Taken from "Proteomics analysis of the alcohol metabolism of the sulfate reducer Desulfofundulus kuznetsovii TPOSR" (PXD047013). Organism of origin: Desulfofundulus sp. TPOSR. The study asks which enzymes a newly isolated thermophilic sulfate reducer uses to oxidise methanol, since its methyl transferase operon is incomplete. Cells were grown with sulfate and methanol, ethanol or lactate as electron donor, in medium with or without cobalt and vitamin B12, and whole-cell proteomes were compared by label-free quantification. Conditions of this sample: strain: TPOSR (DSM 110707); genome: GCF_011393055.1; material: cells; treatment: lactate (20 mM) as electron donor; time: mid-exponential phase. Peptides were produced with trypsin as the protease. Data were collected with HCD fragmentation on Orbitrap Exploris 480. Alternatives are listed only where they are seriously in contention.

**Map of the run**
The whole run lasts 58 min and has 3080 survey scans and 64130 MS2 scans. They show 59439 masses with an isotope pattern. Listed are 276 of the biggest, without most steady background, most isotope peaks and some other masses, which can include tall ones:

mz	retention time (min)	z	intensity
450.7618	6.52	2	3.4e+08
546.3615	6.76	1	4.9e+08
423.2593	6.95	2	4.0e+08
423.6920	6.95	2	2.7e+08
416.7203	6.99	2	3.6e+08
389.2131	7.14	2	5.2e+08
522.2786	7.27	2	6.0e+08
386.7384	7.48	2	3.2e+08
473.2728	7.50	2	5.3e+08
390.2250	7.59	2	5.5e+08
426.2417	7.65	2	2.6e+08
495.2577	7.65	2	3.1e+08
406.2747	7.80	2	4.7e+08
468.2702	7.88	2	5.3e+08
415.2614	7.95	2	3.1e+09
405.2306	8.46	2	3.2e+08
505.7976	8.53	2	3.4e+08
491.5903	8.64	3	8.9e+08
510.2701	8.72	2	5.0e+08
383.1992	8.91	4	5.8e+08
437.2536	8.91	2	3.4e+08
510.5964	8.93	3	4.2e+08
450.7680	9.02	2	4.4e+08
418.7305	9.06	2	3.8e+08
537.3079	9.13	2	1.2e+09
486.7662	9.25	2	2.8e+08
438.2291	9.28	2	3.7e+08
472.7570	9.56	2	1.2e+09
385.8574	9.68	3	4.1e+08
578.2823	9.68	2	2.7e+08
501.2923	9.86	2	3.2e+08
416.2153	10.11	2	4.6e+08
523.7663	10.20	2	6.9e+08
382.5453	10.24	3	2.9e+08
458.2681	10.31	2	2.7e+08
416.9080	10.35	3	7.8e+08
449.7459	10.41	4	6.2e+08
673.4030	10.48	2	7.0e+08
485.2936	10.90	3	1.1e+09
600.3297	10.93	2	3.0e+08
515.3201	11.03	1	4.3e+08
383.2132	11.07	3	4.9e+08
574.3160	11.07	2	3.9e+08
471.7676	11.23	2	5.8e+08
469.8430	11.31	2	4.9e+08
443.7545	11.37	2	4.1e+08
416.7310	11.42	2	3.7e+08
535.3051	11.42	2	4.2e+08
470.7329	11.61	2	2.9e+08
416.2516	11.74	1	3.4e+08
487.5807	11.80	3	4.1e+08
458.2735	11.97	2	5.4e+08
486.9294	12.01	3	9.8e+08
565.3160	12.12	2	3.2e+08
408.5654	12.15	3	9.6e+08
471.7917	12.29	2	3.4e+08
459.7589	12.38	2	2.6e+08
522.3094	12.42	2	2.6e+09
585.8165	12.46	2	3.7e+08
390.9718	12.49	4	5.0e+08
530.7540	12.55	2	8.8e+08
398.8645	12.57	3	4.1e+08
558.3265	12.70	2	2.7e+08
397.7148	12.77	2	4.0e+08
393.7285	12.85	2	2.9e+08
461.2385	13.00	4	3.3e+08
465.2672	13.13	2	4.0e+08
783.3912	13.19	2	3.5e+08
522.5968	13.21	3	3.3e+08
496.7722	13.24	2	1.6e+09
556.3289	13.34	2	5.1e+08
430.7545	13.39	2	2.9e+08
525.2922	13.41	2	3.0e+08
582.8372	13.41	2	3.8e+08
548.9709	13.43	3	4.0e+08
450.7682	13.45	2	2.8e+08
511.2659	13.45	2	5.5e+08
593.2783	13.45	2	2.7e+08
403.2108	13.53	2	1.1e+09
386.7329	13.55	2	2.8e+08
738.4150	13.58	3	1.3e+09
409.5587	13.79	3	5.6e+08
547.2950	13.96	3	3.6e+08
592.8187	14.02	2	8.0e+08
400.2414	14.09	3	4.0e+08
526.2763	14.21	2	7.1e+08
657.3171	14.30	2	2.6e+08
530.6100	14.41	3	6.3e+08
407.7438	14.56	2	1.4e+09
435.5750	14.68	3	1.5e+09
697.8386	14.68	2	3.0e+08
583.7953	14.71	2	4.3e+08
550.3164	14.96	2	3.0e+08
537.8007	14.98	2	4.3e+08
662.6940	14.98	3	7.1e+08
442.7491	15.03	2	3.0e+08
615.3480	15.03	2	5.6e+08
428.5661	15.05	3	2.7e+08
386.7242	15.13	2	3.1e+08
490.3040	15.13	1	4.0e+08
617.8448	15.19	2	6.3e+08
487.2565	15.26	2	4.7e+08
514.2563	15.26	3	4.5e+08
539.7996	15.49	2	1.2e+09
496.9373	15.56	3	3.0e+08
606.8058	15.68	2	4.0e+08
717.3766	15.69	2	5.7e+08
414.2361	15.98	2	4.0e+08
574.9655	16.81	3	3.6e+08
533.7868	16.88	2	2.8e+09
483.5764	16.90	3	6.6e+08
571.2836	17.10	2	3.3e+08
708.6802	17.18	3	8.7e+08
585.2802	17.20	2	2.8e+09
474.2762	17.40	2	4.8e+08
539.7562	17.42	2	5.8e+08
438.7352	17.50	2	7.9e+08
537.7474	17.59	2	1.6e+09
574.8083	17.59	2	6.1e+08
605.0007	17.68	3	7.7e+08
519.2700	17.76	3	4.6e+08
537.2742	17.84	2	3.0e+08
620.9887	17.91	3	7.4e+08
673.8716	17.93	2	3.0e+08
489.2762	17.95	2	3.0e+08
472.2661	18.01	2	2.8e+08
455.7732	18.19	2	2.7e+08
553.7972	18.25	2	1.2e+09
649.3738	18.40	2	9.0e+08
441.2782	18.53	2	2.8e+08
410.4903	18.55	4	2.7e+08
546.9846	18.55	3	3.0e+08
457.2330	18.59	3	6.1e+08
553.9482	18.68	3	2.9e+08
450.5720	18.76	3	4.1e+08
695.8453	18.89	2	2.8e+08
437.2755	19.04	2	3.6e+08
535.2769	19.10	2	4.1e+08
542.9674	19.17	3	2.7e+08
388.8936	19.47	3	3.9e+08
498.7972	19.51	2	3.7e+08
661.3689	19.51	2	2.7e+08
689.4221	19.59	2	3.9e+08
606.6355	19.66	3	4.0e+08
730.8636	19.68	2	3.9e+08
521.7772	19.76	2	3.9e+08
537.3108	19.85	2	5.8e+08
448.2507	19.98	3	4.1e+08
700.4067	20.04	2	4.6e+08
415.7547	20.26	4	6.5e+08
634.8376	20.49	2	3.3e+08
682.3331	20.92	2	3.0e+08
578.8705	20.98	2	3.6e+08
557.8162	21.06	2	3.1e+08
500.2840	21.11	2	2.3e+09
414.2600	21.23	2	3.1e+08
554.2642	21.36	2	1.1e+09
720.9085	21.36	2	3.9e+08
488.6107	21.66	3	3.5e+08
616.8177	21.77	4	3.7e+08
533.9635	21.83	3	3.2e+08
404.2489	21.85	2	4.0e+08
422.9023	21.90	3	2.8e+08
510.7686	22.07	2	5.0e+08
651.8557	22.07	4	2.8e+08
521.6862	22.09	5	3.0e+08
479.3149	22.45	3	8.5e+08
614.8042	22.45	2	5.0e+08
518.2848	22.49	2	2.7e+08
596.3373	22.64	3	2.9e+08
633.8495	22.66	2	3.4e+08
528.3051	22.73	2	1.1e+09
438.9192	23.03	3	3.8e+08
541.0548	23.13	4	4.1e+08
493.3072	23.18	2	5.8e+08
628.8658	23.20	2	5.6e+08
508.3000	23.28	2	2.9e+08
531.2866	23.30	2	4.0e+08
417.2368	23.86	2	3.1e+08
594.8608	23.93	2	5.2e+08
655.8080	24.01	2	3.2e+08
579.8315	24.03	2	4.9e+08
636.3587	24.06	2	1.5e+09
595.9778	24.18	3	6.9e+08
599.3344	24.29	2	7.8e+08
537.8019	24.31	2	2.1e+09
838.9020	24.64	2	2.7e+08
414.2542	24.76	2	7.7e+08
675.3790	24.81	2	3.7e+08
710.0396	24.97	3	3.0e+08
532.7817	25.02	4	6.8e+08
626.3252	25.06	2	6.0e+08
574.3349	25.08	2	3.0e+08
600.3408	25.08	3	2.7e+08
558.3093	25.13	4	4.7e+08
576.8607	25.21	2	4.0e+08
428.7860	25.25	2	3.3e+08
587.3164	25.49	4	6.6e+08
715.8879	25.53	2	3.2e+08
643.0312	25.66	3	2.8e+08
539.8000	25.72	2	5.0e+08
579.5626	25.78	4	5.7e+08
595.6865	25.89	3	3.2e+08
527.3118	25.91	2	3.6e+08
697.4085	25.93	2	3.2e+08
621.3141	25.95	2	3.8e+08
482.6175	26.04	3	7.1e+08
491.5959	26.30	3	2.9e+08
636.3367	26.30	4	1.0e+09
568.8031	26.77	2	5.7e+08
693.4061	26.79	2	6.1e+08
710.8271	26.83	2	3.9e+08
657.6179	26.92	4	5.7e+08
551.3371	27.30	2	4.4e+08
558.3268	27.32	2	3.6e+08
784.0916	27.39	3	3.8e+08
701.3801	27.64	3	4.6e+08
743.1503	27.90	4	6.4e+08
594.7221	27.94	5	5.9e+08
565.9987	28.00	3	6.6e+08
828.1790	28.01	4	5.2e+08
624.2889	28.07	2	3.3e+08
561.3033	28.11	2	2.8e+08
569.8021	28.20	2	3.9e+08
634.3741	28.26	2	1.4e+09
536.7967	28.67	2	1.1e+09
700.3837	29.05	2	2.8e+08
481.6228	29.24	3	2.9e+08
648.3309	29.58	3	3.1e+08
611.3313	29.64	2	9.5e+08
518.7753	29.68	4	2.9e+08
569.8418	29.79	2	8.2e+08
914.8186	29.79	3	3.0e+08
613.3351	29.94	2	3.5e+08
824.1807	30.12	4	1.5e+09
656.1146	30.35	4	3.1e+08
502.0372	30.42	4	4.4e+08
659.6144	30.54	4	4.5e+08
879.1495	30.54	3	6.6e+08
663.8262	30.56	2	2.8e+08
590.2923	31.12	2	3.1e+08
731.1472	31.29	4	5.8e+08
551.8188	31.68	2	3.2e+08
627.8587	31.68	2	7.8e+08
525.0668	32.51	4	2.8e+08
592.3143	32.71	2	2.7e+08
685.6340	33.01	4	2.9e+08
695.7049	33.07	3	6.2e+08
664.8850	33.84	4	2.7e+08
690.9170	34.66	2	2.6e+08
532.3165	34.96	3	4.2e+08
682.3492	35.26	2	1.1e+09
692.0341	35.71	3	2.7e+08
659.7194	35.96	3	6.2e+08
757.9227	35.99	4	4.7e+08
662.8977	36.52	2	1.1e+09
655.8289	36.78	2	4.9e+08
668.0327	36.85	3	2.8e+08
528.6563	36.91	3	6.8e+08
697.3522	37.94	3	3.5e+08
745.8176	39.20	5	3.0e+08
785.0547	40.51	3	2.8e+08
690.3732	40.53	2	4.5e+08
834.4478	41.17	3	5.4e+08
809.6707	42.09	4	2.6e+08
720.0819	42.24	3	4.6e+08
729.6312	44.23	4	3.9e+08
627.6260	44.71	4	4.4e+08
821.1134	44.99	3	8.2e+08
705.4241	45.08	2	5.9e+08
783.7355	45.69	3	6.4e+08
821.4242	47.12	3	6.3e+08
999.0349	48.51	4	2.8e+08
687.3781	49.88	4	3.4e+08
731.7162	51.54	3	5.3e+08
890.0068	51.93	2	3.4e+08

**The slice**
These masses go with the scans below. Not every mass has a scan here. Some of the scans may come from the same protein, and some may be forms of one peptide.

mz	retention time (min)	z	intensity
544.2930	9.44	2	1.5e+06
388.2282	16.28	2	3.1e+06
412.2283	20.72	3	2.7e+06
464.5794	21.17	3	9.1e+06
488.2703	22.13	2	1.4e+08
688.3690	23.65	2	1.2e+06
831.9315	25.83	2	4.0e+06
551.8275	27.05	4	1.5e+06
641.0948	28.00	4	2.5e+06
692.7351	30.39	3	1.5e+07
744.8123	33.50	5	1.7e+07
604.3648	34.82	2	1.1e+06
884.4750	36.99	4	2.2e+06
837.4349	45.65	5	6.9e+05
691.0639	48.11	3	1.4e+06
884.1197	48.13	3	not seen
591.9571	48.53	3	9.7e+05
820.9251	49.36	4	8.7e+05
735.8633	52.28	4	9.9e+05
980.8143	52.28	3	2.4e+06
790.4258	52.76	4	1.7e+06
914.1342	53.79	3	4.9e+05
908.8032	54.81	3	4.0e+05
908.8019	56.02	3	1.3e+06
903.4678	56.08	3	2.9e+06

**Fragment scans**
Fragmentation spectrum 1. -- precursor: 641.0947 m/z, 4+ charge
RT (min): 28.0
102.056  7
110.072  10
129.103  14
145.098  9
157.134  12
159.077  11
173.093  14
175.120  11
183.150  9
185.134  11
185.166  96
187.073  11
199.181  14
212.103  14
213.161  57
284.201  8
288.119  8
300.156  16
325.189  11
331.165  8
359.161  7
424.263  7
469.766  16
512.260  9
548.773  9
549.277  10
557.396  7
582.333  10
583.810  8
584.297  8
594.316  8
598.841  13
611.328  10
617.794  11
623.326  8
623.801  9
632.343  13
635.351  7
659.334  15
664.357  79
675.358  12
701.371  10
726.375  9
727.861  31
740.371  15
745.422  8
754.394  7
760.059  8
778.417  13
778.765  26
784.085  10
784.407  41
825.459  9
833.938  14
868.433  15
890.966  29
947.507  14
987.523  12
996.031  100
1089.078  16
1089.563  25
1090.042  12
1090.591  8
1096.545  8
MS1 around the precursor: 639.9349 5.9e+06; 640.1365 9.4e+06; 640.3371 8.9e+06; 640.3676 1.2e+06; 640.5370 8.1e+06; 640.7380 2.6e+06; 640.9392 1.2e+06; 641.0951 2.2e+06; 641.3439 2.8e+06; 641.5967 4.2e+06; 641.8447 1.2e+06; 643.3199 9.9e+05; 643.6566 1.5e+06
Fragment annotation:
E immonium	102.056
H immonium	110.072
int AT-28	145.098
int TG	159.077
int AT	173.093
y1	175.120
a2	185.166
int GE	187.073
b2	213.161
b3	284.201
int TGE	288.119
int PLN	325.189
int ATGE	359.161
b5-18	424.263
y7^2	469.766
y4	557.396
y14^3	594.316
y10^2	659.334
y16^3	664.357
y18^3	726.375
y11^2	727.861
y19^3	760.059
y12^2	784.407
y13^2	833.938
b16-17^2	868.433
y14^2	890.966
y15^2	947.507
y16-17^2	987.523
y16^2	996.031
y18^2	1089.078
Top hit: VLATGEPLNVLHTYDEHDRIIR (99%)

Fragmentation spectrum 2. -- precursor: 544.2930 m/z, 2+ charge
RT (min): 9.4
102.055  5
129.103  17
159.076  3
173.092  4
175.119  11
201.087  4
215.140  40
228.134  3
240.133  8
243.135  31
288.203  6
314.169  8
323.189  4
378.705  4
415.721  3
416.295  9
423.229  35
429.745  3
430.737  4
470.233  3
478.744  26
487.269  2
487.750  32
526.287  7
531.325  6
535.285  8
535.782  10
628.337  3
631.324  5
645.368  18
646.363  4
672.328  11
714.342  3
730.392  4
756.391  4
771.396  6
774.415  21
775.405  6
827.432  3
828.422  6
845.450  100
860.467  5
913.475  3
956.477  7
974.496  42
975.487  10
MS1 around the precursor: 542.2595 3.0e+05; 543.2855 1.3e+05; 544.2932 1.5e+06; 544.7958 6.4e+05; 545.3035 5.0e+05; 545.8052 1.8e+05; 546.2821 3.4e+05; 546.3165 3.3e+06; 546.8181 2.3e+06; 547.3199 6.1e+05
Fragment annotation:
E immonium	102.055
int EA-28	173.092
y1	175.119
int EA	201.087
a2	215.140
b2	243.135
y2	288.203
b3	314.169
y5^2	323.189
y6-18^2	378.705
y3	416.295
y7^2	423.229
y8-18^2	478.744
y8^2	487.750
y4	531.325
prec-18^2	535.285
prec-17^2	535.782
y5-17	628.337
y5	645.368
y6-18	756.391
y6	774.415
y7-18	827.432
y7-17	828.422
y7	845.450
b8	913.475
y8-18	956.477
y8	974.496
Top hit: IEAENDKLR (99%)

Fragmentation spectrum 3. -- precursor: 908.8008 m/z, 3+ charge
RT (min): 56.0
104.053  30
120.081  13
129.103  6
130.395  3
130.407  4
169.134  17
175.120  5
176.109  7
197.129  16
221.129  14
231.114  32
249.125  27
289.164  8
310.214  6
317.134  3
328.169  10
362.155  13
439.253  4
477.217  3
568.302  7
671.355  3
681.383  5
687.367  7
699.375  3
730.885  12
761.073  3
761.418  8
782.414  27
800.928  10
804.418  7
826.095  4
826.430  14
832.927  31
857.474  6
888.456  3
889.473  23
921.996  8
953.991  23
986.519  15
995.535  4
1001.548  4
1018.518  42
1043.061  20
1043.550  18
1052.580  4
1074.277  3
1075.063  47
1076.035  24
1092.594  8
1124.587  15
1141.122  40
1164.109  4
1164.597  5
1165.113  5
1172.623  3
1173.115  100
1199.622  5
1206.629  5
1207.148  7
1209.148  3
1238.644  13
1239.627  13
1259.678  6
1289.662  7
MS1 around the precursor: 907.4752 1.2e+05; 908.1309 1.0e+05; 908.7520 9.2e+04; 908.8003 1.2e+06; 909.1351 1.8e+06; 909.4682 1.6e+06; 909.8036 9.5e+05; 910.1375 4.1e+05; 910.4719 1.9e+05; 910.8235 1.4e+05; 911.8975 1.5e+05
Fragment annotation:
M immonium	104.053
F immonium	120.081
int PV-28	169.134
y1	175.120
int PV	197.129
a2	221.129
b2-18	231.114
b2	249.125
y2	289.164
int PVL	310.214
int MPV	328.169
b3-18	362.155
b4	477.217
int PVLEE	568.302
b6-18	671.355
int PVLEEL	681.383
y11^2	687.367
y12^2	730.885
y20^3	782.414
y14-64^2	800.928
y13^2	804.418
y21^3	826.095
y14^2	832.927
y15-64^2	857.474
y15^2	889.473
y16-64^2	921.996
y16^2	953.991
y17-64^2	986.519
y17^2	1018.518
y18-64^2	1043.061
y18^2	1075.063
y19-64^2	1092.594
y19^2	1124.587
y20-64^2	1141.122
y20-18^2	1164.109
y20-17^2	1164.597
y20^2	1173.115
y21^2	1238.644
Top hit: FTMPVLEELGFSPERIIM[Oxidation]SLENR (99%)

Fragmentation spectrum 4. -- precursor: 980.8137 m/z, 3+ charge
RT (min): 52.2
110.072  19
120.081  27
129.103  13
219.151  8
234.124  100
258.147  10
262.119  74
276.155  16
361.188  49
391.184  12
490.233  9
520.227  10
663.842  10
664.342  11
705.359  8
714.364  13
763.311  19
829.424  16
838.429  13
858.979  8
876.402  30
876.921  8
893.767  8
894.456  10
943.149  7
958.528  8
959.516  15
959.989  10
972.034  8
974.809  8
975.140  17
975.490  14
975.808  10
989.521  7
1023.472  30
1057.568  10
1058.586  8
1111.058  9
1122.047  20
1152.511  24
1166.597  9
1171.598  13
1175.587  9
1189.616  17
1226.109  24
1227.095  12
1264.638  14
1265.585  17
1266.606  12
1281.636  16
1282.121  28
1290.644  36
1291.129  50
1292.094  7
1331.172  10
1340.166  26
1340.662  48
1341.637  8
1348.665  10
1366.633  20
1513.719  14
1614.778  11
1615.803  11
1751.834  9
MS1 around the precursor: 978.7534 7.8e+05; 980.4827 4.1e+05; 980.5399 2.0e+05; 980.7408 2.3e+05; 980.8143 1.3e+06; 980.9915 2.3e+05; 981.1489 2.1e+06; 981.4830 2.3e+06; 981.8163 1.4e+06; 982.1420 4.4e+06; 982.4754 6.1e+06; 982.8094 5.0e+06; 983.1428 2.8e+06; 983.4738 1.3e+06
Fragment annotation:
H immonium	110.072
F immonium	120.081
y1-18	129.103
a2	234.124
y2-18	258.147
b2	262.119
y2	276.155
b3	361.188
y3	391.184
b4	490.233
y4	520.227
b11^2	663.842
b11^2 isotope	664.342
b12-18^2	705.359
b12^2	714.364
y6	763.311
b14-18^2	829.424
b14^2	838.429
y7	876.402
prec-18^3	974.809
prec-17^3	975.140
y8	1023.472
y18^2	1111.058
y9	1152.511
y19-18^2	1166.597
b10-18	1171.598
y19^2	1175.587
b10	1189.616
y20^2	1226.109
y10	1265.585
b21-18^2	1266.606
y21-18^2	1281.636
y21-17^2	1282.121
y21^2	1290.644
y22-18^2	1331.172
y22^2	1340.166
y22^2 isotope	1340.662
y11	1366.633
y12	1513.719
y13	1614.778
y14	1751.834
Top hit: NFVETEDKLIHTFTLEFLNEEDEK (99%)

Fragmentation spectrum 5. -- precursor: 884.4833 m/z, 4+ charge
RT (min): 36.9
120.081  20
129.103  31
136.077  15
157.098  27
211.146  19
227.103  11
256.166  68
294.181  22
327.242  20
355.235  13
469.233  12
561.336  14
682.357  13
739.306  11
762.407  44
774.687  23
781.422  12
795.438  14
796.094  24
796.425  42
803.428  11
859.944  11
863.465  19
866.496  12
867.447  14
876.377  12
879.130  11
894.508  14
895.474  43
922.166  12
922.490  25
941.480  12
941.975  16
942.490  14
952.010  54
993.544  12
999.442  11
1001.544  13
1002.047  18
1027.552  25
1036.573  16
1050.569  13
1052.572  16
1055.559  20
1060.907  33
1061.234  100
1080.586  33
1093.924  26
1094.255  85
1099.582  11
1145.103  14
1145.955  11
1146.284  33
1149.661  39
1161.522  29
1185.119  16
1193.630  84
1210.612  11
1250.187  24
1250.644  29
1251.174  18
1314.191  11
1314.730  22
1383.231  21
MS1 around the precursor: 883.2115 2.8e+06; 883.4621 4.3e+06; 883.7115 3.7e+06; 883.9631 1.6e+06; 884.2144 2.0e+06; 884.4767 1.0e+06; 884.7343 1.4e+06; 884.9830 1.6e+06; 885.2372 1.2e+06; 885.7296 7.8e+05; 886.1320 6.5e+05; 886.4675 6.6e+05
Fragment annotation:
F immonium	120.081
a2	129.103
Y immonium	136.077
b2	157.098
int LP	211.146
int PE	227.103
b3	256.166
y2	294.181
a4	327.242
b4	355.235
int PIEE	469.233
y6	762.407
y22^3	796.094
y22^3 isotope	796.425
y16^2	895.474
y25^3	922.166
y17^2	952.010
y27^3	993.544
y18^2	1001.544
y18^2 isotope	1002.047
b10	1036.573
y29^3	1060.907
y29^3 isotope	1061.234
y20^2	1080.586
y30^3	1093.924
y30^3 isotope	1094.255
y21^2	1145.103
y32^3	1145.955
y32^3 isotope	1146.284
b11	1149.661
y22-17^2	1185.119
y22^2	1193.630
y23^2	1250.187
y24^2	1314.191
Top hit: VGVVTTTLHQLPEGTVLGVRGPLGNNYPIEEFK (99%)

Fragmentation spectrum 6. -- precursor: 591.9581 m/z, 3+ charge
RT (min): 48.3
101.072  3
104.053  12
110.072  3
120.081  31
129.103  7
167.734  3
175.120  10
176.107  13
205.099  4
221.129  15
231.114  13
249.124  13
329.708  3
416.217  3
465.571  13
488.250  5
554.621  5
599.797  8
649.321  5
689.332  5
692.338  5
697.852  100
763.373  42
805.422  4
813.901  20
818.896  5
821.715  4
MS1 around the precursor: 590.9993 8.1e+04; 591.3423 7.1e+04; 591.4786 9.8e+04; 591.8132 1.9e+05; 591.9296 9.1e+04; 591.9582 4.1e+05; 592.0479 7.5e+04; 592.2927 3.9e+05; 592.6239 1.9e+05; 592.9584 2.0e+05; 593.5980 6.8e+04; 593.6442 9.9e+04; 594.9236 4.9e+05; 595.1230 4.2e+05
Compared with scan 3, the neutral mass is about 950.53 Da lighter. Recurring here: scan 3's b2 and y1. Moved by the same mass, divided by the ion's charge: that scan's y18^2 to 599.797 (y10^2 here), y19^2 to 649.321 (y11^2 here), y20^2 to 697.852 (y12^2 here), y20^3 to 465.571 (y12^3 here), y21^2 to 763.373 (y13^2 here).
Fragment annotation:
M immonium	104.053
F immonium	120.081
y1	175.120
int GF	205.099
a2	221.129
b2-18	231.114
b2	249.124
y12^3	465.571
y4	488.250
y10^2	599.797
y11^2	649.321
y12-17^2	689.332
y6	692.338
y12^2	697.852
y13^2	763.373
y7	805.422
y14^2	813.901
Top hit: FTMPVLEELGFSPER with a sodium ion in place of a proton (+21.982 Da) (unlocalised) (90%)

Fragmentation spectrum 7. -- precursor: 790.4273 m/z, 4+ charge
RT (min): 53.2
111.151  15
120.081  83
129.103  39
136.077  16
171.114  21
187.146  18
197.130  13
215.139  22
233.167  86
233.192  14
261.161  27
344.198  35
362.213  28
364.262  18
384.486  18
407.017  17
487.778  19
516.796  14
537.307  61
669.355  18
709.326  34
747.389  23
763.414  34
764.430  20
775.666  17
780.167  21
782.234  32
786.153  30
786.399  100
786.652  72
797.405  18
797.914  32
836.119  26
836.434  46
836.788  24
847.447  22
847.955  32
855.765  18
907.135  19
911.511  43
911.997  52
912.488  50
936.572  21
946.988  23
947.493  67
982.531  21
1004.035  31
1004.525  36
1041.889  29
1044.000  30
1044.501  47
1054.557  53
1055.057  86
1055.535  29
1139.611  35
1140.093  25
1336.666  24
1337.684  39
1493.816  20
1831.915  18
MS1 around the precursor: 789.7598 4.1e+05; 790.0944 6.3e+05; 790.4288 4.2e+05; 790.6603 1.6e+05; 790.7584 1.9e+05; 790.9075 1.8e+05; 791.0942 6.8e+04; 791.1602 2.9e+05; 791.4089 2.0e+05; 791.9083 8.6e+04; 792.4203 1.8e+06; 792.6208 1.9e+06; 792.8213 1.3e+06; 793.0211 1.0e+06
Fragment annotation: no ion series assigned
Top hit: not identified

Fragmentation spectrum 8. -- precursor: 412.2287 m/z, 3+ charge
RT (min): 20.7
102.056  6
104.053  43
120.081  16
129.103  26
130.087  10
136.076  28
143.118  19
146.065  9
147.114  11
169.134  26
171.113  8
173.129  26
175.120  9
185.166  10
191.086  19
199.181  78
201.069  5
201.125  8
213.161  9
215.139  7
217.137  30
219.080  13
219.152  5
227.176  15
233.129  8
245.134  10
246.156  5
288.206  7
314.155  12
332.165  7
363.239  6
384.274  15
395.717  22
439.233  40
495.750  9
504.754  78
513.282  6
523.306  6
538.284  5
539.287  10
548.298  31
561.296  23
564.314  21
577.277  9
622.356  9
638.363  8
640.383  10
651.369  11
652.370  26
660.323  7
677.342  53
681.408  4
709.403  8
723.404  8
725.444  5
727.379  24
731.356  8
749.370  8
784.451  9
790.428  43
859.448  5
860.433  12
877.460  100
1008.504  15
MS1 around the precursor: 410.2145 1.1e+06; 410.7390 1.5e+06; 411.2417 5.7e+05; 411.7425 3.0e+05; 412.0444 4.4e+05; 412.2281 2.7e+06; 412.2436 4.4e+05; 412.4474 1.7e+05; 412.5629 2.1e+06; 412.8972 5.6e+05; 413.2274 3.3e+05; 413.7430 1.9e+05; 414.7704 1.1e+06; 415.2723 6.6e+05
Fragment annotation:
E immonium	102.056
M immonium	104.053
y1-18	129.103
y1-17	130.087
y1	147.114
int SL-28	173.129
int MS-28	191.086
a2	199.181
int MS-18	201.069
int SL	201.125
int IM-28	217.137
int MS	219.080
b2	227.176
int IM	245.134
int IMS-18	314.155
int IMS	332.165
y6^2	395.717
y7^2	439.233
y8-18^2	495.750
y8^2	504.754
int LENR	513.282
y4	548.298
y9^2	561.296
y5-17	660.323
y5	677.342
y6	790.428
y7-18	859.448
y7-17	860.433
y7	877.460
y8	1008.504
Top hit: IIMSLENRMK (99%)

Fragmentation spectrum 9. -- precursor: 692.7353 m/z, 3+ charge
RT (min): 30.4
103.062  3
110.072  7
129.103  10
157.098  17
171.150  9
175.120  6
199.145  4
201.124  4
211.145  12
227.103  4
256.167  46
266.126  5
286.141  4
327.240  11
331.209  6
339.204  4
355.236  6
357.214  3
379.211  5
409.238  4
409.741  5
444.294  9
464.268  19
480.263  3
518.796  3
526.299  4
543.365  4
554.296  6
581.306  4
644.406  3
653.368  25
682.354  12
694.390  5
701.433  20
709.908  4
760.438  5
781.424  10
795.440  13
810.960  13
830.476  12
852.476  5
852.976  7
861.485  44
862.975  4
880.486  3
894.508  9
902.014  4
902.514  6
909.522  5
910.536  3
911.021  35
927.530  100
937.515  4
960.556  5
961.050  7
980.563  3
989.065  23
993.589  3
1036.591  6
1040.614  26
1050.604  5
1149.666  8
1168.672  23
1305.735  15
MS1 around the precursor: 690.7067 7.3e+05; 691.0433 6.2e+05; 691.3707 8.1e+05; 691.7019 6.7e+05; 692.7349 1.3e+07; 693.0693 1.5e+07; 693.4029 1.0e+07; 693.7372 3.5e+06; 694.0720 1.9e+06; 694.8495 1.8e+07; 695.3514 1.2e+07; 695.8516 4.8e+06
Relative to scan 5, this peptide measures about 1458.72 Da lighter. Shared peaks include that scan's b2, b3, b4, b10 and b11. Shifted by that mass, divided by the ion's charge: scan 5's y22^2 to 464.268 (y9^2 here).
Fragment annotation:
H immonium	110.072
a2	129.103
b2	157.098
int VV-28	171.150
y1	175.120
int VV	199.145
int VT	201.124
int LP	211.145
int PE	227.103
b3	256.167
int HQ	266.126
a4	327.240
y3	331.209
int QLP	339.204
b4	355.236
int GVVT	357.214
int LHQ	379.211
y4	444.294
y9^2	464.268
b10^2	518.796
y5	543.365
y6	644.406
y12^2	653.368
y7	701.433
y13^2	709.908
y14^2	760.438
y15^2	810.960
y8	830.476
y16-18^2	852.476
y16-17^2	852.976
y16^2	861.485
b18^2	902.014
y17-17^2	902.514
y9-18	909.522
y17^2	911.021
y9	927.530
y18^2	960.556
y18^2 isotope	961.050
y19^2	989.065
b10	1036.591
y10	1040.614
b11	1149.666
y11	1168.672
y12	1305.735
Top hit: VGVVTTTLHQLPEGTVLGVR (99%)

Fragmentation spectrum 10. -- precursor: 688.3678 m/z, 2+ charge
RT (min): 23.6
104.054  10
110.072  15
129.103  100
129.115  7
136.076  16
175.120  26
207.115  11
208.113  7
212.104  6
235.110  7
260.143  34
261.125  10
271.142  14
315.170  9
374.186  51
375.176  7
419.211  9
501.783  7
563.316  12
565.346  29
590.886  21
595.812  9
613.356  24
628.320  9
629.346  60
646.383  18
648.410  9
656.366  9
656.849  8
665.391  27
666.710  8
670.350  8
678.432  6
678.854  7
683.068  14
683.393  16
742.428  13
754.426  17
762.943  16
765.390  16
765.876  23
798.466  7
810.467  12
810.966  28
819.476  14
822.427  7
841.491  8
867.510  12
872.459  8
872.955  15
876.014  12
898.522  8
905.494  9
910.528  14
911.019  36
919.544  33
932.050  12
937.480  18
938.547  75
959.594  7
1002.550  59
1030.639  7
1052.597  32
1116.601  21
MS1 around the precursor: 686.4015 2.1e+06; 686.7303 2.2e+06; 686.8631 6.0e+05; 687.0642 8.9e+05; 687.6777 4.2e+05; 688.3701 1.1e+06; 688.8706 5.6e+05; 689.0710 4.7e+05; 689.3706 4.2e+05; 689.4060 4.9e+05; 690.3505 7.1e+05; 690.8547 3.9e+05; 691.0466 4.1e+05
Fragment annotation:
M immonium	104.054
R immonium	129.115
Y immonium	136.076
y1	175.120
b2	260.143
b3	374.186
y3	419.211
y8^2	501.783
y5-64	565.346
y5	629.346
prec-64^2	656.366
y6-64	678.432
y6	742.428
y7-64	841.491
y7	905.494
y8-64	938.547
y8	1002.550
y9-64	1052.597
y9	1116.601
Top hit: MKNPYLPLPM[Oxidation]R (99%)

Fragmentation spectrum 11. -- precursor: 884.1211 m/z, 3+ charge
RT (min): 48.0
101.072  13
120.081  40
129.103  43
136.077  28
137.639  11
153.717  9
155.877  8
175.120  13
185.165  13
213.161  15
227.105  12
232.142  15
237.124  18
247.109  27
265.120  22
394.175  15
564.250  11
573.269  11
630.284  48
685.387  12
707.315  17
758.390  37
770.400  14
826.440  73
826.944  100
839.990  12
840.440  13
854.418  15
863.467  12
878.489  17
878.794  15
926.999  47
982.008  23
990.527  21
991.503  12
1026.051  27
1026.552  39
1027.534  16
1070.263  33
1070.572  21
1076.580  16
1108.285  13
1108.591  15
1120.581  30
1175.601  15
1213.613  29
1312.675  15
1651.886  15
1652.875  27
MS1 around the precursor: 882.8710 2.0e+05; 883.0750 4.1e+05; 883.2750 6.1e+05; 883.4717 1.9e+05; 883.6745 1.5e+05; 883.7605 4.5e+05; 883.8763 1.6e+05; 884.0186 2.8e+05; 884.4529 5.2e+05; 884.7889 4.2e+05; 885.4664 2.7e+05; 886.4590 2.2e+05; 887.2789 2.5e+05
Fragment annotation:
Q immonium	101.072
F immonium	120.081
Y immonium	136.077
y1	175.120
int IV-28	185.165
int IV	213.161
int PE	227.105
y2	232.142
a2	237.124
b2-18	247.109
b2	265.120
b3-18	394.175
y5	573.269
y6	630.284
y7	758.390
y15^2	826.440
y15^2 isotope	826.944
y8-17	840.440
y18-17^2	982.008
y18^2	990.527
y19^2	1026.051
y19^2 isotope	1026.552
y20^2	1076.580
y11	1213.613
y12	1312.675
y15	1651.886
Top hit: YTFSTAQSLPEIVNELVKGPDEGR (99%)

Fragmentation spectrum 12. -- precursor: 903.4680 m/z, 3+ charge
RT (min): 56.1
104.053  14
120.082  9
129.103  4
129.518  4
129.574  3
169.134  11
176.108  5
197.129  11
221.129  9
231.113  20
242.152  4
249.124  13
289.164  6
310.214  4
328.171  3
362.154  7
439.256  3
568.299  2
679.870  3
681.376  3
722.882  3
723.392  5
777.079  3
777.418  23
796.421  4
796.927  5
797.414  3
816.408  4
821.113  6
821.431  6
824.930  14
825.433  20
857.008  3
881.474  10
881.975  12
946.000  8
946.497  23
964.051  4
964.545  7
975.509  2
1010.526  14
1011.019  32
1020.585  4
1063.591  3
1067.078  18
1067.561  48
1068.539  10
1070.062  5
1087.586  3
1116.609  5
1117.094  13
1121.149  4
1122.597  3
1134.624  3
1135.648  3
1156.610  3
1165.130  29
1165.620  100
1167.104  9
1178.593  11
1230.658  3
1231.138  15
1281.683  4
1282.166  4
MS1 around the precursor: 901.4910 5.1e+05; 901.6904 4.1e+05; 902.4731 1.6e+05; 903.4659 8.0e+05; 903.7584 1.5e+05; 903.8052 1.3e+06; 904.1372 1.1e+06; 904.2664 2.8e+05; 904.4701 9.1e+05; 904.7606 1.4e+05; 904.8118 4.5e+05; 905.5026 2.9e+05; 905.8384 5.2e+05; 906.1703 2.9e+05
Relative to scan 3, the neutral mass is about 16.00 Da lighter. Recurring here: that scan's b2 and y2. Moved by the same mass, divided by the ion's charge: that scan's y12^2 to 722.882, y13^2 to 796.421, y14^2 to 824.930, y15^2 to 881.474, y16^2 to 946.000.
Fragment annotation:
M immonium	104.053
F immonium	120.082
a2	221.129
b2-18	231.113
b2	249.124
y2	289.164
int PVL	310.214
int MPV	328.171
b3-18	362.154
int PVLE	439.256
int PVLEE	568.299
y12^2	722.882
y20^3	777.079
y13^2	796.421
y13^2 isotope	796.927
y14-17^2	816.408
y14^2	824.930
y14^2 isotope	825.433
y15^2	881.474
y15^2 isotope	881.975
y16^2	946.000
y17^2	1010.526
y18^2	1067.078
y19^2	1116.609
y20-17^2	1156.610
y20^2	1165.130
y21^2	1230.658
Top hit: FTMPVLEELGFSPERIIMSLENR (90%)

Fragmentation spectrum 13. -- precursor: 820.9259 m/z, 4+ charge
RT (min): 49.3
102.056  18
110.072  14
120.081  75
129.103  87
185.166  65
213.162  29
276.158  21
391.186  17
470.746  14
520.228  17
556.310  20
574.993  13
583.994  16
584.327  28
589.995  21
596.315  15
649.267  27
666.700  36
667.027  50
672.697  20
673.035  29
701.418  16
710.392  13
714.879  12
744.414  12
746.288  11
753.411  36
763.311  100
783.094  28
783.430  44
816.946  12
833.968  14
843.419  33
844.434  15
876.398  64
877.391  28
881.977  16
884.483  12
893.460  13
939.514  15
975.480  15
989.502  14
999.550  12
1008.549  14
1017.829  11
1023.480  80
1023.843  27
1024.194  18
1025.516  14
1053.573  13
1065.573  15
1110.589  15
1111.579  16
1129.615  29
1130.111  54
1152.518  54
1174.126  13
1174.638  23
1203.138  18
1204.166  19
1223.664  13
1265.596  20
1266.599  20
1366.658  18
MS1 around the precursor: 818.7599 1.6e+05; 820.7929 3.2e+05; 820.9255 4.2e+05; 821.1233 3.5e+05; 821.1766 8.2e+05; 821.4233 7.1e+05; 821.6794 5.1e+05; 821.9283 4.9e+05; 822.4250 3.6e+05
Against scan 4, this peptide measures about 340.26 Da heavier. Shared peaks include scan 4's y3, y4, y6, y7, y8, y9, y10 and y11. Moved by the same mass, divided by the ion's charge: that scan's b11^2 to 833.968 (b14^2 here), b12^2 to 884.483 (b15^2 here), b14^2 to 1008.549 (b17^2 here).
Fragment annotation:
E immonium	102.056
H immonium	110.072
F immonium	120.081
y1-18	129.103
a2	185.166
b2	213.162
y2	276.158
y3	391.186
y4	520.228
b14^3	556.310
b15^3	589.995
y5	649.267
b17^3	672.697
b17^3 isotope	673.035
b18^3	710.392
y6-17	746.288
b19^3	753.411
y6	763.311
b14^2	833.968
y7	876.398
b15^2	884.483
y16^2	989.502
b17-18^2	999.550
b17^2	1008.549
y8	1023.480
b19^2	1129.615
b19^2 isotope	1130.111
y9	1152.518
b20^2	1203.138
y10	1265.596
y10 isotope	1266.599
y11	1366.658
Top hit: LVKNFVETEDKLIHTFTLEFLNEEDEK (99%)

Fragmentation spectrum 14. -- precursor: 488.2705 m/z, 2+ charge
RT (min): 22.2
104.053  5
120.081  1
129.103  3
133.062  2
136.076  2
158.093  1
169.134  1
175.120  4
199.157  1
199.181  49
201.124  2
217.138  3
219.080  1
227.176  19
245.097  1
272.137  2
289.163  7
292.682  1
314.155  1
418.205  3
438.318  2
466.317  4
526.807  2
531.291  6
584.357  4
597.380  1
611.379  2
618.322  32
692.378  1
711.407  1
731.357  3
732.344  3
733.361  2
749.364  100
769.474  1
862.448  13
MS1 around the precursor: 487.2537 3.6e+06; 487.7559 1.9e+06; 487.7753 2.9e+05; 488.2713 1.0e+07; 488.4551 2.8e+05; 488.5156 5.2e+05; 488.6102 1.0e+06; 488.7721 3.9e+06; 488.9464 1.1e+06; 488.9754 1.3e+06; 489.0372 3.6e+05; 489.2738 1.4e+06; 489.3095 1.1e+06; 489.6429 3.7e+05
Compared with scan 8, the neutral mass is about 259.14 Da lighter. Recurring here: that scan's b2. Moved by the same mass: that scan's y4 to 289.163 (y2 here), y5 to 418.205 (y3 here), y6 to 531.291 (y4 here), y7 to 618.322 (y5 here), y8 to 749.364 (y6 here).
Fragment annotation:
M immonium	104.053
y1-17	158.093
y1	175.120
a2	199.181
int SL	201.124
int MS	219.080
b2	227.176
y2-17	272.137
y2	289.163
y3	418.205
y4	531.291
y5	618.322
y6-18	731.357
y6-17	732.344
y6	749.364
y7	862.448
Top hit: IIMSLENR (99%)

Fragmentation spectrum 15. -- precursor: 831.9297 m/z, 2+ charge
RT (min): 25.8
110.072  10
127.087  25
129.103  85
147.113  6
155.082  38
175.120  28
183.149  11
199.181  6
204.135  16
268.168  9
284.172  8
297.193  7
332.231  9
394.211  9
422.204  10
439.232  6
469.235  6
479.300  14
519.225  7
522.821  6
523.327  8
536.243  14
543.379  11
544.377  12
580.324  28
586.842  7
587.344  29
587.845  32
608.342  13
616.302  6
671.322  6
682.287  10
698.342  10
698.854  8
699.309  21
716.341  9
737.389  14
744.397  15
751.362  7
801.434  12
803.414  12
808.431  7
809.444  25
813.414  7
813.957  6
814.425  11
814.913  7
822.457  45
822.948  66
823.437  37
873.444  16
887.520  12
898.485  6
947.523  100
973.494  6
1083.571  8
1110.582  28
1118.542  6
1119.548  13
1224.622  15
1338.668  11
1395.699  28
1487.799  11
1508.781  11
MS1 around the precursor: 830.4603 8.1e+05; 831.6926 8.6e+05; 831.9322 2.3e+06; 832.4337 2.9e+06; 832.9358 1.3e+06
Fragment annotation:
a2	127.087
y1-18	129.103
y1	147.113
b2	155.082
y2	204.135
b3	268.168
y3	332.231
b5-17	422.204
b5	439.232
int PIEE	469.235
y4	479.300
b6-17	536.243
y5	608.342
int PIEEF	616.302
y12^2	698.342
b7-17	699.309
b7	716.341
y6	737.389
int PIEEFK	744.397
y14^2	803.414
y8	947.523
y9	1110.582
y10	1224.622
y11	1338.668
y12	1395.699
y13	1508.781
Top hit: GPLGNNYPIEEFKGK (99%)

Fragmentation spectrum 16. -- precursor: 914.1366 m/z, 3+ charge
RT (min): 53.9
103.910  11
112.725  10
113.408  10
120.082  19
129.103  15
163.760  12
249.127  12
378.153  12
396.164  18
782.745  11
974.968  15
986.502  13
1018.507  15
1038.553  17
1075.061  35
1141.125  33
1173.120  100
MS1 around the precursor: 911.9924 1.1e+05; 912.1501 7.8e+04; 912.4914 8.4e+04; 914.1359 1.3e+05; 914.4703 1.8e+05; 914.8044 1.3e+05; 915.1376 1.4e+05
Relative to scan 3, this peptide measures about 16.01 Da heavier. Recurring here: that scan's b2, y17^2, y18^2 and y20^2.
Fragment annotation:
F immonium	120.082
b2	249.127
b3-18	378.153
b3	396.164
y17^2	1018.507
y18^2	1075.061
y20-64^2	1141.125
y20^2	1173.120
Top hit: FTM[Oxidation]PVLEELGFSPERIIM[Oxidation]SLENR (60%)

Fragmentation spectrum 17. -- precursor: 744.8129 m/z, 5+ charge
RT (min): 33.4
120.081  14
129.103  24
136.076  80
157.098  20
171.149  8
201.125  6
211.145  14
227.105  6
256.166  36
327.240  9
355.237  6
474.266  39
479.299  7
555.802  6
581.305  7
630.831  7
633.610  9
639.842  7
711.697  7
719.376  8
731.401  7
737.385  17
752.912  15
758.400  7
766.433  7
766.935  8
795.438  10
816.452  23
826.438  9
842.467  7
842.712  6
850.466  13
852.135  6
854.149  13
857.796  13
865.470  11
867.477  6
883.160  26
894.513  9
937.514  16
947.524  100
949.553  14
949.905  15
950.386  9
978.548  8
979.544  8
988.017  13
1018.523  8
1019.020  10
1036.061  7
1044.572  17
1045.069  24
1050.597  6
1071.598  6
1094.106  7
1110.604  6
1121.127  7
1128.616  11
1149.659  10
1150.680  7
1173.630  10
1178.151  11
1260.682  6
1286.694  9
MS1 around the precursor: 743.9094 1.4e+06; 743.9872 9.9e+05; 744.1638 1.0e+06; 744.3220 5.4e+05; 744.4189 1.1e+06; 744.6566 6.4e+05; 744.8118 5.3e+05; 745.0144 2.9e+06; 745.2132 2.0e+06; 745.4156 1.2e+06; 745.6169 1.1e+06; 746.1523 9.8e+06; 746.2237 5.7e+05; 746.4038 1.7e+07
Compared with scan 5, the neutral mass is about 185.12 Da heavier. Shared peaks include that scan's b2, b3, b4 and b11. Shifted by that mass, divided by the ion's charge: scan 5's y2 to 479.299 (y4 here), y6 to 947.524 (y8 here), y16^2 to 988.017 (y18^2 here), y17^2 to 1044.572 (y19^2 here), y18^2 to 1094.106 (y20^2 here).
Fragment annotation:
F immonium	120.081
a2	129.103
Y immonium	136.076
b2	157.098
int VT	201.125
int LP	211.145
int PE	227.105
b3	256.166
a4	327.240
b4	355.237
y8^2	474.266
y4	479.299
y9^2	555.802
y6-18	719.376
y6	737.385
y7	850.466
y24^3	857.796
y8	947.524
y18^2	988.017
y19-17^2	1036.061
y19^2	1044.572
y19^2 isotope	1045.069
y20^2	1094.106
b11	1149.659
Top hit: VGVVTTTLHQLPEGTVLGVRGPLGNNYPIEEFKGK (90%)

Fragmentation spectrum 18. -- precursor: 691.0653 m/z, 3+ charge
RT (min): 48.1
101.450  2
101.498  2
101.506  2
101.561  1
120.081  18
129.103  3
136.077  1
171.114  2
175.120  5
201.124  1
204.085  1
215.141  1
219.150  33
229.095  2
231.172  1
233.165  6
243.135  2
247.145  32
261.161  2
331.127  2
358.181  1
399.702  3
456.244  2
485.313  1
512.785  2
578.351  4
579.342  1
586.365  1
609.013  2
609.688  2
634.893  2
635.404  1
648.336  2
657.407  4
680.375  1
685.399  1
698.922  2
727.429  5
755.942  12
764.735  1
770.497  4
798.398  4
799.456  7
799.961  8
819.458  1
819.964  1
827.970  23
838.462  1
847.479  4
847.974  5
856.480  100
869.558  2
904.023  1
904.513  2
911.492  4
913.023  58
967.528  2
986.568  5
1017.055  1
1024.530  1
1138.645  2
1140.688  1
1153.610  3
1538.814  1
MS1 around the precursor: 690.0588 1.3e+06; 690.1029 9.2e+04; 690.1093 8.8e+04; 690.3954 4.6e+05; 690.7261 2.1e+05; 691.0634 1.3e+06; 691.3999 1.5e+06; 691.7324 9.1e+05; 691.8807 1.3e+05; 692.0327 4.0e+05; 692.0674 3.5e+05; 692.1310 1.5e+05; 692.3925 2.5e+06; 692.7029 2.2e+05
Fragment annotation:
F immonium	120.081
int IG	171.114
y1	175.120
a2	219.150
b2	247.145
int FI	261.161
y10^2	578.351
y18^3	609.013
y11^2	634.893
prec-17^3	685.399
y12^2	698.922
y13^2	727.429
y14^2	755.942
y15^2	799.456
y15^2 isotope	799.961
y16-17^2	819.458
y16-17^2 isotope	819.964
y16^2	827.970
y17-18^2	847.479
y17-17^2	847.974
y17^2	856.480
y18-18^2	904.023
y18-17^2	904.513
y18^2	913.023
y19^2	986.568
y10-17	1138.645
Top hit: VFIGGSGGQLGE[Methyl]IVQLLAE[Methyl]R (85%)

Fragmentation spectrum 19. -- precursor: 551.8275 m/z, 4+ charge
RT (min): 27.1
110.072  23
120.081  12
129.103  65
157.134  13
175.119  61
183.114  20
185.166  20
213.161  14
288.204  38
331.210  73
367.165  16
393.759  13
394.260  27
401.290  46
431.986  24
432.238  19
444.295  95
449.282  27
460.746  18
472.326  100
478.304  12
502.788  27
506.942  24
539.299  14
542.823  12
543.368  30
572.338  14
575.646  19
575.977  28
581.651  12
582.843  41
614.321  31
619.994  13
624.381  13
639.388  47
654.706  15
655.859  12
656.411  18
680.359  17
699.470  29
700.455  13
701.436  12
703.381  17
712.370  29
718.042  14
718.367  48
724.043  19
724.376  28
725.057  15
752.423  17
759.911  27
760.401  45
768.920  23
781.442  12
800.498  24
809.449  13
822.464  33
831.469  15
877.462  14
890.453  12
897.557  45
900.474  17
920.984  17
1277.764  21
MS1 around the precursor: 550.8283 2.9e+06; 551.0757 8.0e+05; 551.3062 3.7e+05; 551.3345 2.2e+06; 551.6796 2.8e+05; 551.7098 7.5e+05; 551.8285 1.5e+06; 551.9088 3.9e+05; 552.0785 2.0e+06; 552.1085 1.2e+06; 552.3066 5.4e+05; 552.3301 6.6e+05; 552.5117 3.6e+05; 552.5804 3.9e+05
Compared with scan 9, the neutral mass is about 128.10 Da heavier. Recurring here: scan 9's y1, y3, y4, y5 and y7. Shifted by that mass, divided by the ion's charge: that scan's b10^2 to 582.843 (b11^2 here), b11 to 1277.764 (b12 here).
Fragment annotation:
H immonium	110.072
y1	175.119
y3	331.210
y4	444.295
y5	543.368
b11^2	582.843
b12^2	639.388
y7	701.436
b14^2	752.423
b16-18^2	822.464
b16^2	831.469
b12	1277.764
Top hit: KVGVVTTTLHQLPEGTVLGVR (90%)

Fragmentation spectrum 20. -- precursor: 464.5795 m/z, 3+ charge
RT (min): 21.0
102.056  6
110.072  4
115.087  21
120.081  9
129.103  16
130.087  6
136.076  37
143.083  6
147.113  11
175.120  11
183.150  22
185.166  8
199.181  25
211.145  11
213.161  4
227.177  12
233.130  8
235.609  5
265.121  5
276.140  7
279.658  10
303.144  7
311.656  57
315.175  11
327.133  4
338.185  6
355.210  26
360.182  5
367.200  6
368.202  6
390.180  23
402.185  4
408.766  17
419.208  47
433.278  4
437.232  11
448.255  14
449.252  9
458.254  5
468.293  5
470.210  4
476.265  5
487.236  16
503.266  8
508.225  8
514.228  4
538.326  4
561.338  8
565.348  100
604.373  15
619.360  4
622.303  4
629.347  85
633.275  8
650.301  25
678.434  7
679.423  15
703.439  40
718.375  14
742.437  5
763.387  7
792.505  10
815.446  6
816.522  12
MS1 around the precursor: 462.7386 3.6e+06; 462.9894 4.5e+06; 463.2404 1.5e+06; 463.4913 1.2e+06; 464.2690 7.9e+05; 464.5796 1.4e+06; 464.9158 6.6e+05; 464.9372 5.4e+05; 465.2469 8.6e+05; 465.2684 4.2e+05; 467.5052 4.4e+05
Relative to scan 10, this peptide measures about 16.00 Da heavier. Recurring here: scan 10's y1, y3, y5 and y6. Moved by the same mass: scan 10's b2 to 276.140, b3 to 390.180.
Fragment annotation:
Y immonium	136.076
y1	175.120
b4-17^2	235.609
b2	276.140
y5^2	315.175
y3-64	355.210
b3	390.180
y3-17	402.185
y3	419.208
y4-64	468.293
b4-17	470.210
b4	487.236
int KNPY	503.266
y5-64	565.348
a5	622.303
y5	629.347
b5-17	633.275
b5	650.301
y6-64	678.434
y6	742.437
b6	763.387
Top hit: M[Oxidation]KNPYLPLPM[Oxidation]R (99%)

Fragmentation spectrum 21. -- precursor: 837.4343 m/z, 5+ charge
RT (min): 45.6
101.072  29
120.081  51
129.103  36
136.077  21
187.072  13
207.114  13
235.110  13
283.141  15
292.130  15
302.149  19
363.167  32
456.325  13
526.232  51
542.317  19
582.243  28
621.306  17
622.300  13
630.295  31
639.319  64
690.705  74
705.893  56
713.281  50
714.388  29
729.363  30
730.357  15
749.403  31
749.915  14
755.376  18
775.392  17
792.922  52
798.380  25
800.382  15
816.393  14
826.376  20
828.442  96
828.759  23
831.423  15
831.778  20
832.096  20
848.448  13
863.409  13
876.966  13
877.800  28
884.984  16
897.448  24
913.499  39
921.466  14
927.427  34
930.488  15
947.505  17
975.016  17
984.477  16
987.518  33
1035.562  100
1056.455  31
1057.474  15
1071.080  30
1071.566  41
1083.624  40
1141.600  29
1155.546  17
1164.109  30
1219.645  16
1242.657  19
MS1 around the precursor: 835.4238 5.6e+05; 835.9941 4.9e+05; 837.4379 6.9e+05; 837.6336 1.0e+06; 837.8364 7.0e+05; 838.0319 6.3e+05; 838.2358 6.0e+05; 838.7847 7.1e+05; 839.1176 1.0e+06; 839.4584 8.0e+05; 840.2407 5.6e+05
Fragment annotation:
Q immonium	101.072
F immonium	120.081
y1-18	129.103
Y immonium	136.077
a2	207.114
b2	235.110
int PGQ	283.141
int QY	292.130
int PFG	302.149
b3	363.167
b4	526.232
y10^2	542.317
y20^3	690.705
y13^2	705.893
y21^3	714.388
y14^2	749.403
y15^2	792.922
y16^2	828.442
y17^2	884.984
y18^2	913.499
y20^2	1035.562
y21^2	1071.080
y10	1083.624
Top hit: SFQYTPGQFAE[Methyl]VAVFGVGE[Methyl]APFGIASSPTEPGHLKFSVAK (30%)

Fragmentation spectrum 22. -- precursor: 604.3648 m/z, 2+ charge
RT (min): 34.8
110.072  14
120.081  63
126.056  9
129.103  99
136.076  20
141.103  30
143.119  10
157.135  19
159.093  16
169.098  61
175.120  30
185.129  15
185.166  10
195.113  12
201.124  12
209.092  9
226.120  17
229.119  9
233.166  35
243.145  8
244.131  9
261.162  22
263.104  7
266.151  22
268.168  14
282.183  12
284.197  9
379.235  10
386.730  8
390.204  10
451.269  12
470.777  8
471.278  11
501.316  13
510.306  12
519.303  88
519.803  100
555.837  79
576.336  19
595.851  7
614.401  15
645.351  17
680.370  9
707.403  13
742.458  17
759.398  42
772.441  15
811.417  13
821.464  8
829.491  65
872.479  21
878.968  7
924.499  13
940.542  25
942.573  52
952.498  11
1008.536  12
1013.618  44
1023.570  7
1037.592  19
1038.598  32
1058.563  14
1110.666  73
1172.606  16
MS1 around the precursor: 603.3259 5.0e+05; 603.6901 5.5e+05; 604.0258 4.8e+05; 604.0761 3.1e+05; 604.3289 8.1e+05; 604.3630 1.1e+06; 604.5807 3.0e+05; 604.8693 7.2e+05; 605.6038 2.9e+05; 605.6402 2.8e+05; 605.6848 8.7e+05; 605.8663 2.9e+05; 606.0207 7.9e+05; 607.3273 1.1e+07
Fragment annotation:
y1	175.120
b2	195.113
b3	266.151
int PAL	282.183
b4	379.235
y4	501.316
y10^2	555.837
prec-17^2	595.851
y5	614.401
y6	742.458
y7	829.491
y8	942.573
y9	1013.618
y10	1110.666
Top hit: PPALSQLLNVR (99%)

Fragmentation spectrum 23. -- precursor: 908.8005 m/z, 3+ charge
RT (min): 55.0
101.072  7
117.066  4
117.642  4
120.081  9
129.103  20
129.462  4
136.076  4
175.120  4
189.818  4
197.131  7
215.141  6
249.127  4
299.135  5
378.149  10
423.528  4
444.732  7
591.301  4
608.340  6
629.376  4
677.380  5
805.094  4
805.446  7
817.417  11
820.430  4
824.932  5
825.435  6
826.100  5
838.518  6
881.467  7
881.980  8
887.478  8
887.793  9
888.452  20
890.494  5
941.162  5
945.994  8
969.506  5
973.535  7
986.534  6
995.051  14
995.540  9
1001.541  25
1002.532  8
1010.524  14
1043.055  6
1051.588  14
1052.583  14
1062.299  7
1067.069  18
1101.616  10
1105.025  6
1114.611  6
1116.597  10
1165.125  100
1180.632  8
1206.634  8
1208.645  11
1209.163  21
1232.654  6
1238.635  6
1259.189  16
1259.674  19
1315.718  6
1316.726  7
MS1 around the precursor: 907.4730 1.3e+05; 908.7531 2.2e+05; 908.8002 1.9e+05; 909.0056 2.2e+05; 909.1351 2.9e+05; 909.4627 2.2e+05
The same precursor as scan 3. A modification may sit on another residue here, which would move the fragments between the two sites. Recurring here: that scan's b2, y1, y21^2 and y21^3.
Fragment annotation:
F immonium	120.081
y1	175.120
b2	249.127
b3-18	378.149
y14^2	824.932
y14^2 isotope	825.435
y21^3	826.100
y15^2	881.467
y16^2	945.994
y17^2	1010.524
y18^2	1067.069
y9-17	1114.611
y19^2	1116.597
y20^2	1165.125
y21^2	1238.635
Top hit: FTM[Oxidation]PVLEELGFSPERIIMSLENR (90%)

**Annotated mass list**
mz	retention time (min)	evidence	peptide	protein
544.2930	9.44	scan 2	IEAENDKLR	PAS domain S-box-containing protein (A0A1M6KRZ1)
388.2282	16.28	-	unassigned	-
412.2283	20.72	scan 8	IIMSLENRMK	NAD(P)H-flavin reductase (A0A1M6DM10)
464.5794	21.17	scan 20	M[Oxidation]KNPYLPLPM[Oxidation]R	NAD(P)H-flavin reductase (A0A1M6DM10)
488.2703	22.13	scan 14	IIMSLENR	NAD(P)H-flavin reductase (A0A1M6DM10)
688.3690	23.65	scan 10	MKNPYLPLPM[Oxidation]R	NAD(P)H-flavin reductase (A0A1M6DM10)
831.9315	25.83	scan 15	GPLGNNYPIEEFKGK	NAD(P)H-flavin reductase (A0A1M6DM10)
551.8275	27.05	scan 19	KVGVVTTTLHQLPEGTVLGVR	NAD(P)H-flavin reductase (A0A1M6DM10)
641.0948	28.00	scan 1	VLATGEPLNVLHTYDEHDRIIR	PAS domain S-box-containing protein (A0A1M6KRZ1)
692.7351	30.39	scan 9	VGVVTTTLHQLPEGTVLGVR	NAD(P)H-flavin reductase (A0A1M6DM10)
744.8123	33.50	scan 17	VGVVTTTLHQLPEGTVLGVRGPLGNNYPIEEFKGK	NAD(P)H-flavin reductase (A0A1M6DM10)
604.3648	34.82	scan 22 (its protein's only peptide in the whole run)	PPALSQLLNVR	Flagellin N-terminal domain-containing protein (A0A6N7IND0) (rests on one peptide)
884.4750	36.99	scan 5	VGVVTTTLHQLPEGTVLGVRGPLGNNYPIEEFK	NAD(P)H-flavin reductase (A0A1M6DM10)
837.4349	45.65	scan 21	SFQYTPGQFAE[Methyl]VAVFGVGE[Methyl]APFGIASSPTEPGHLKFSVAK (only a guess)	a variant or close relative of NAD(P)H-flavin reductase (A0A1M6DM10), if the peptide is right
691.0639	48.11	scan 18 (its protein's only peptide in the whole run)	VFIGGSGGQLGE[Methyl]IVQLLAE[Methyl]R	Cobalt-precorrin 7 C15-methyltransferase (A0A1M6DKZ7) (rests on one peptide)
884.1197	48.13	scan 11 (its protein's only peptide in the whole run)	YTFSTAQSLPEIVNELVKGPDEGR	mltG (rests on one peptide)
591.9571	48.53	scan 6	FTMPVLEELGFSPER with a sodium ion in place of a proton (+21.982 Da) (unlocalised)	a variant or close relative of NAD(P)H-flavin reductase (A0A1M6DM10)
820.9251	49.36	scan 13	LVKNFVETEDKLIHTFTLEFLNEEDEK	NAD(P)H-flavin reductase (A0A1M6DM10)
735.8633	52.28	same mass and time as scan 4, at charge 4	NFVETEDKLIHTFTLEFLNEEDEK	NAD(P)H-flavin reductase (A0A1M6DM10)
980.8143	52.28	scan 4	NFVETEDKLIHTFTLEFLNEEDEK	NAD(P)H-flavin reductase (A0A1M6DM10)
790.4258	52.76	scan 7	unassigned	-
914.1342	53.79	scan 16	FTM[Oxidation]PVLEELGFSPERIIM[Oxidation]SLENR (uncertain)	a variant or close relative of NAD(P)H-flavin reductase (A0A1M6DM10), if the peptide is right
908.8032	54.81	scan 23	FTM[Oxidation]PVLEELGFSPERIIMSLENR	a variant or close relative of NAD(P)H-flavin reductase (A0A1M6DM10)
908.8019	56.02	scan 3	FTMPVLEELGFSPERIIM[Oxidation]SLENR	a variant or close relative of NAD(P)H-flavin reductase (A0A1M6DM10)
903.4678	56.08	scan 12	FTMPVLEELGFSPERIIMSLENR	a variant or close relative of NAD(P)H-flavin reductase (A0A1M6DM10)

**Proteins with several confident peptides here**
- Scans 1 and 2: 2 peptides of PAS domain S-box-containing protein (SAMN02745219_02959, A0A1M6KRZ1, Desulfofundulus thermosubterraneus). These scans cover residues 33-41 and 476-497 of its 575 residues.
- Scans 3, 4, 5, 6, 8, 9, 10, 12, 13, 14, 15, 17, 19, 20 and 23: 12 peptides of NAD(P)H-flavin reductase (SAMN02745219_00969, A0A1M6DM10, Desulfofundulus thermosubterraneus) or of its close relatives. Scans 16 and 21 may belong here too.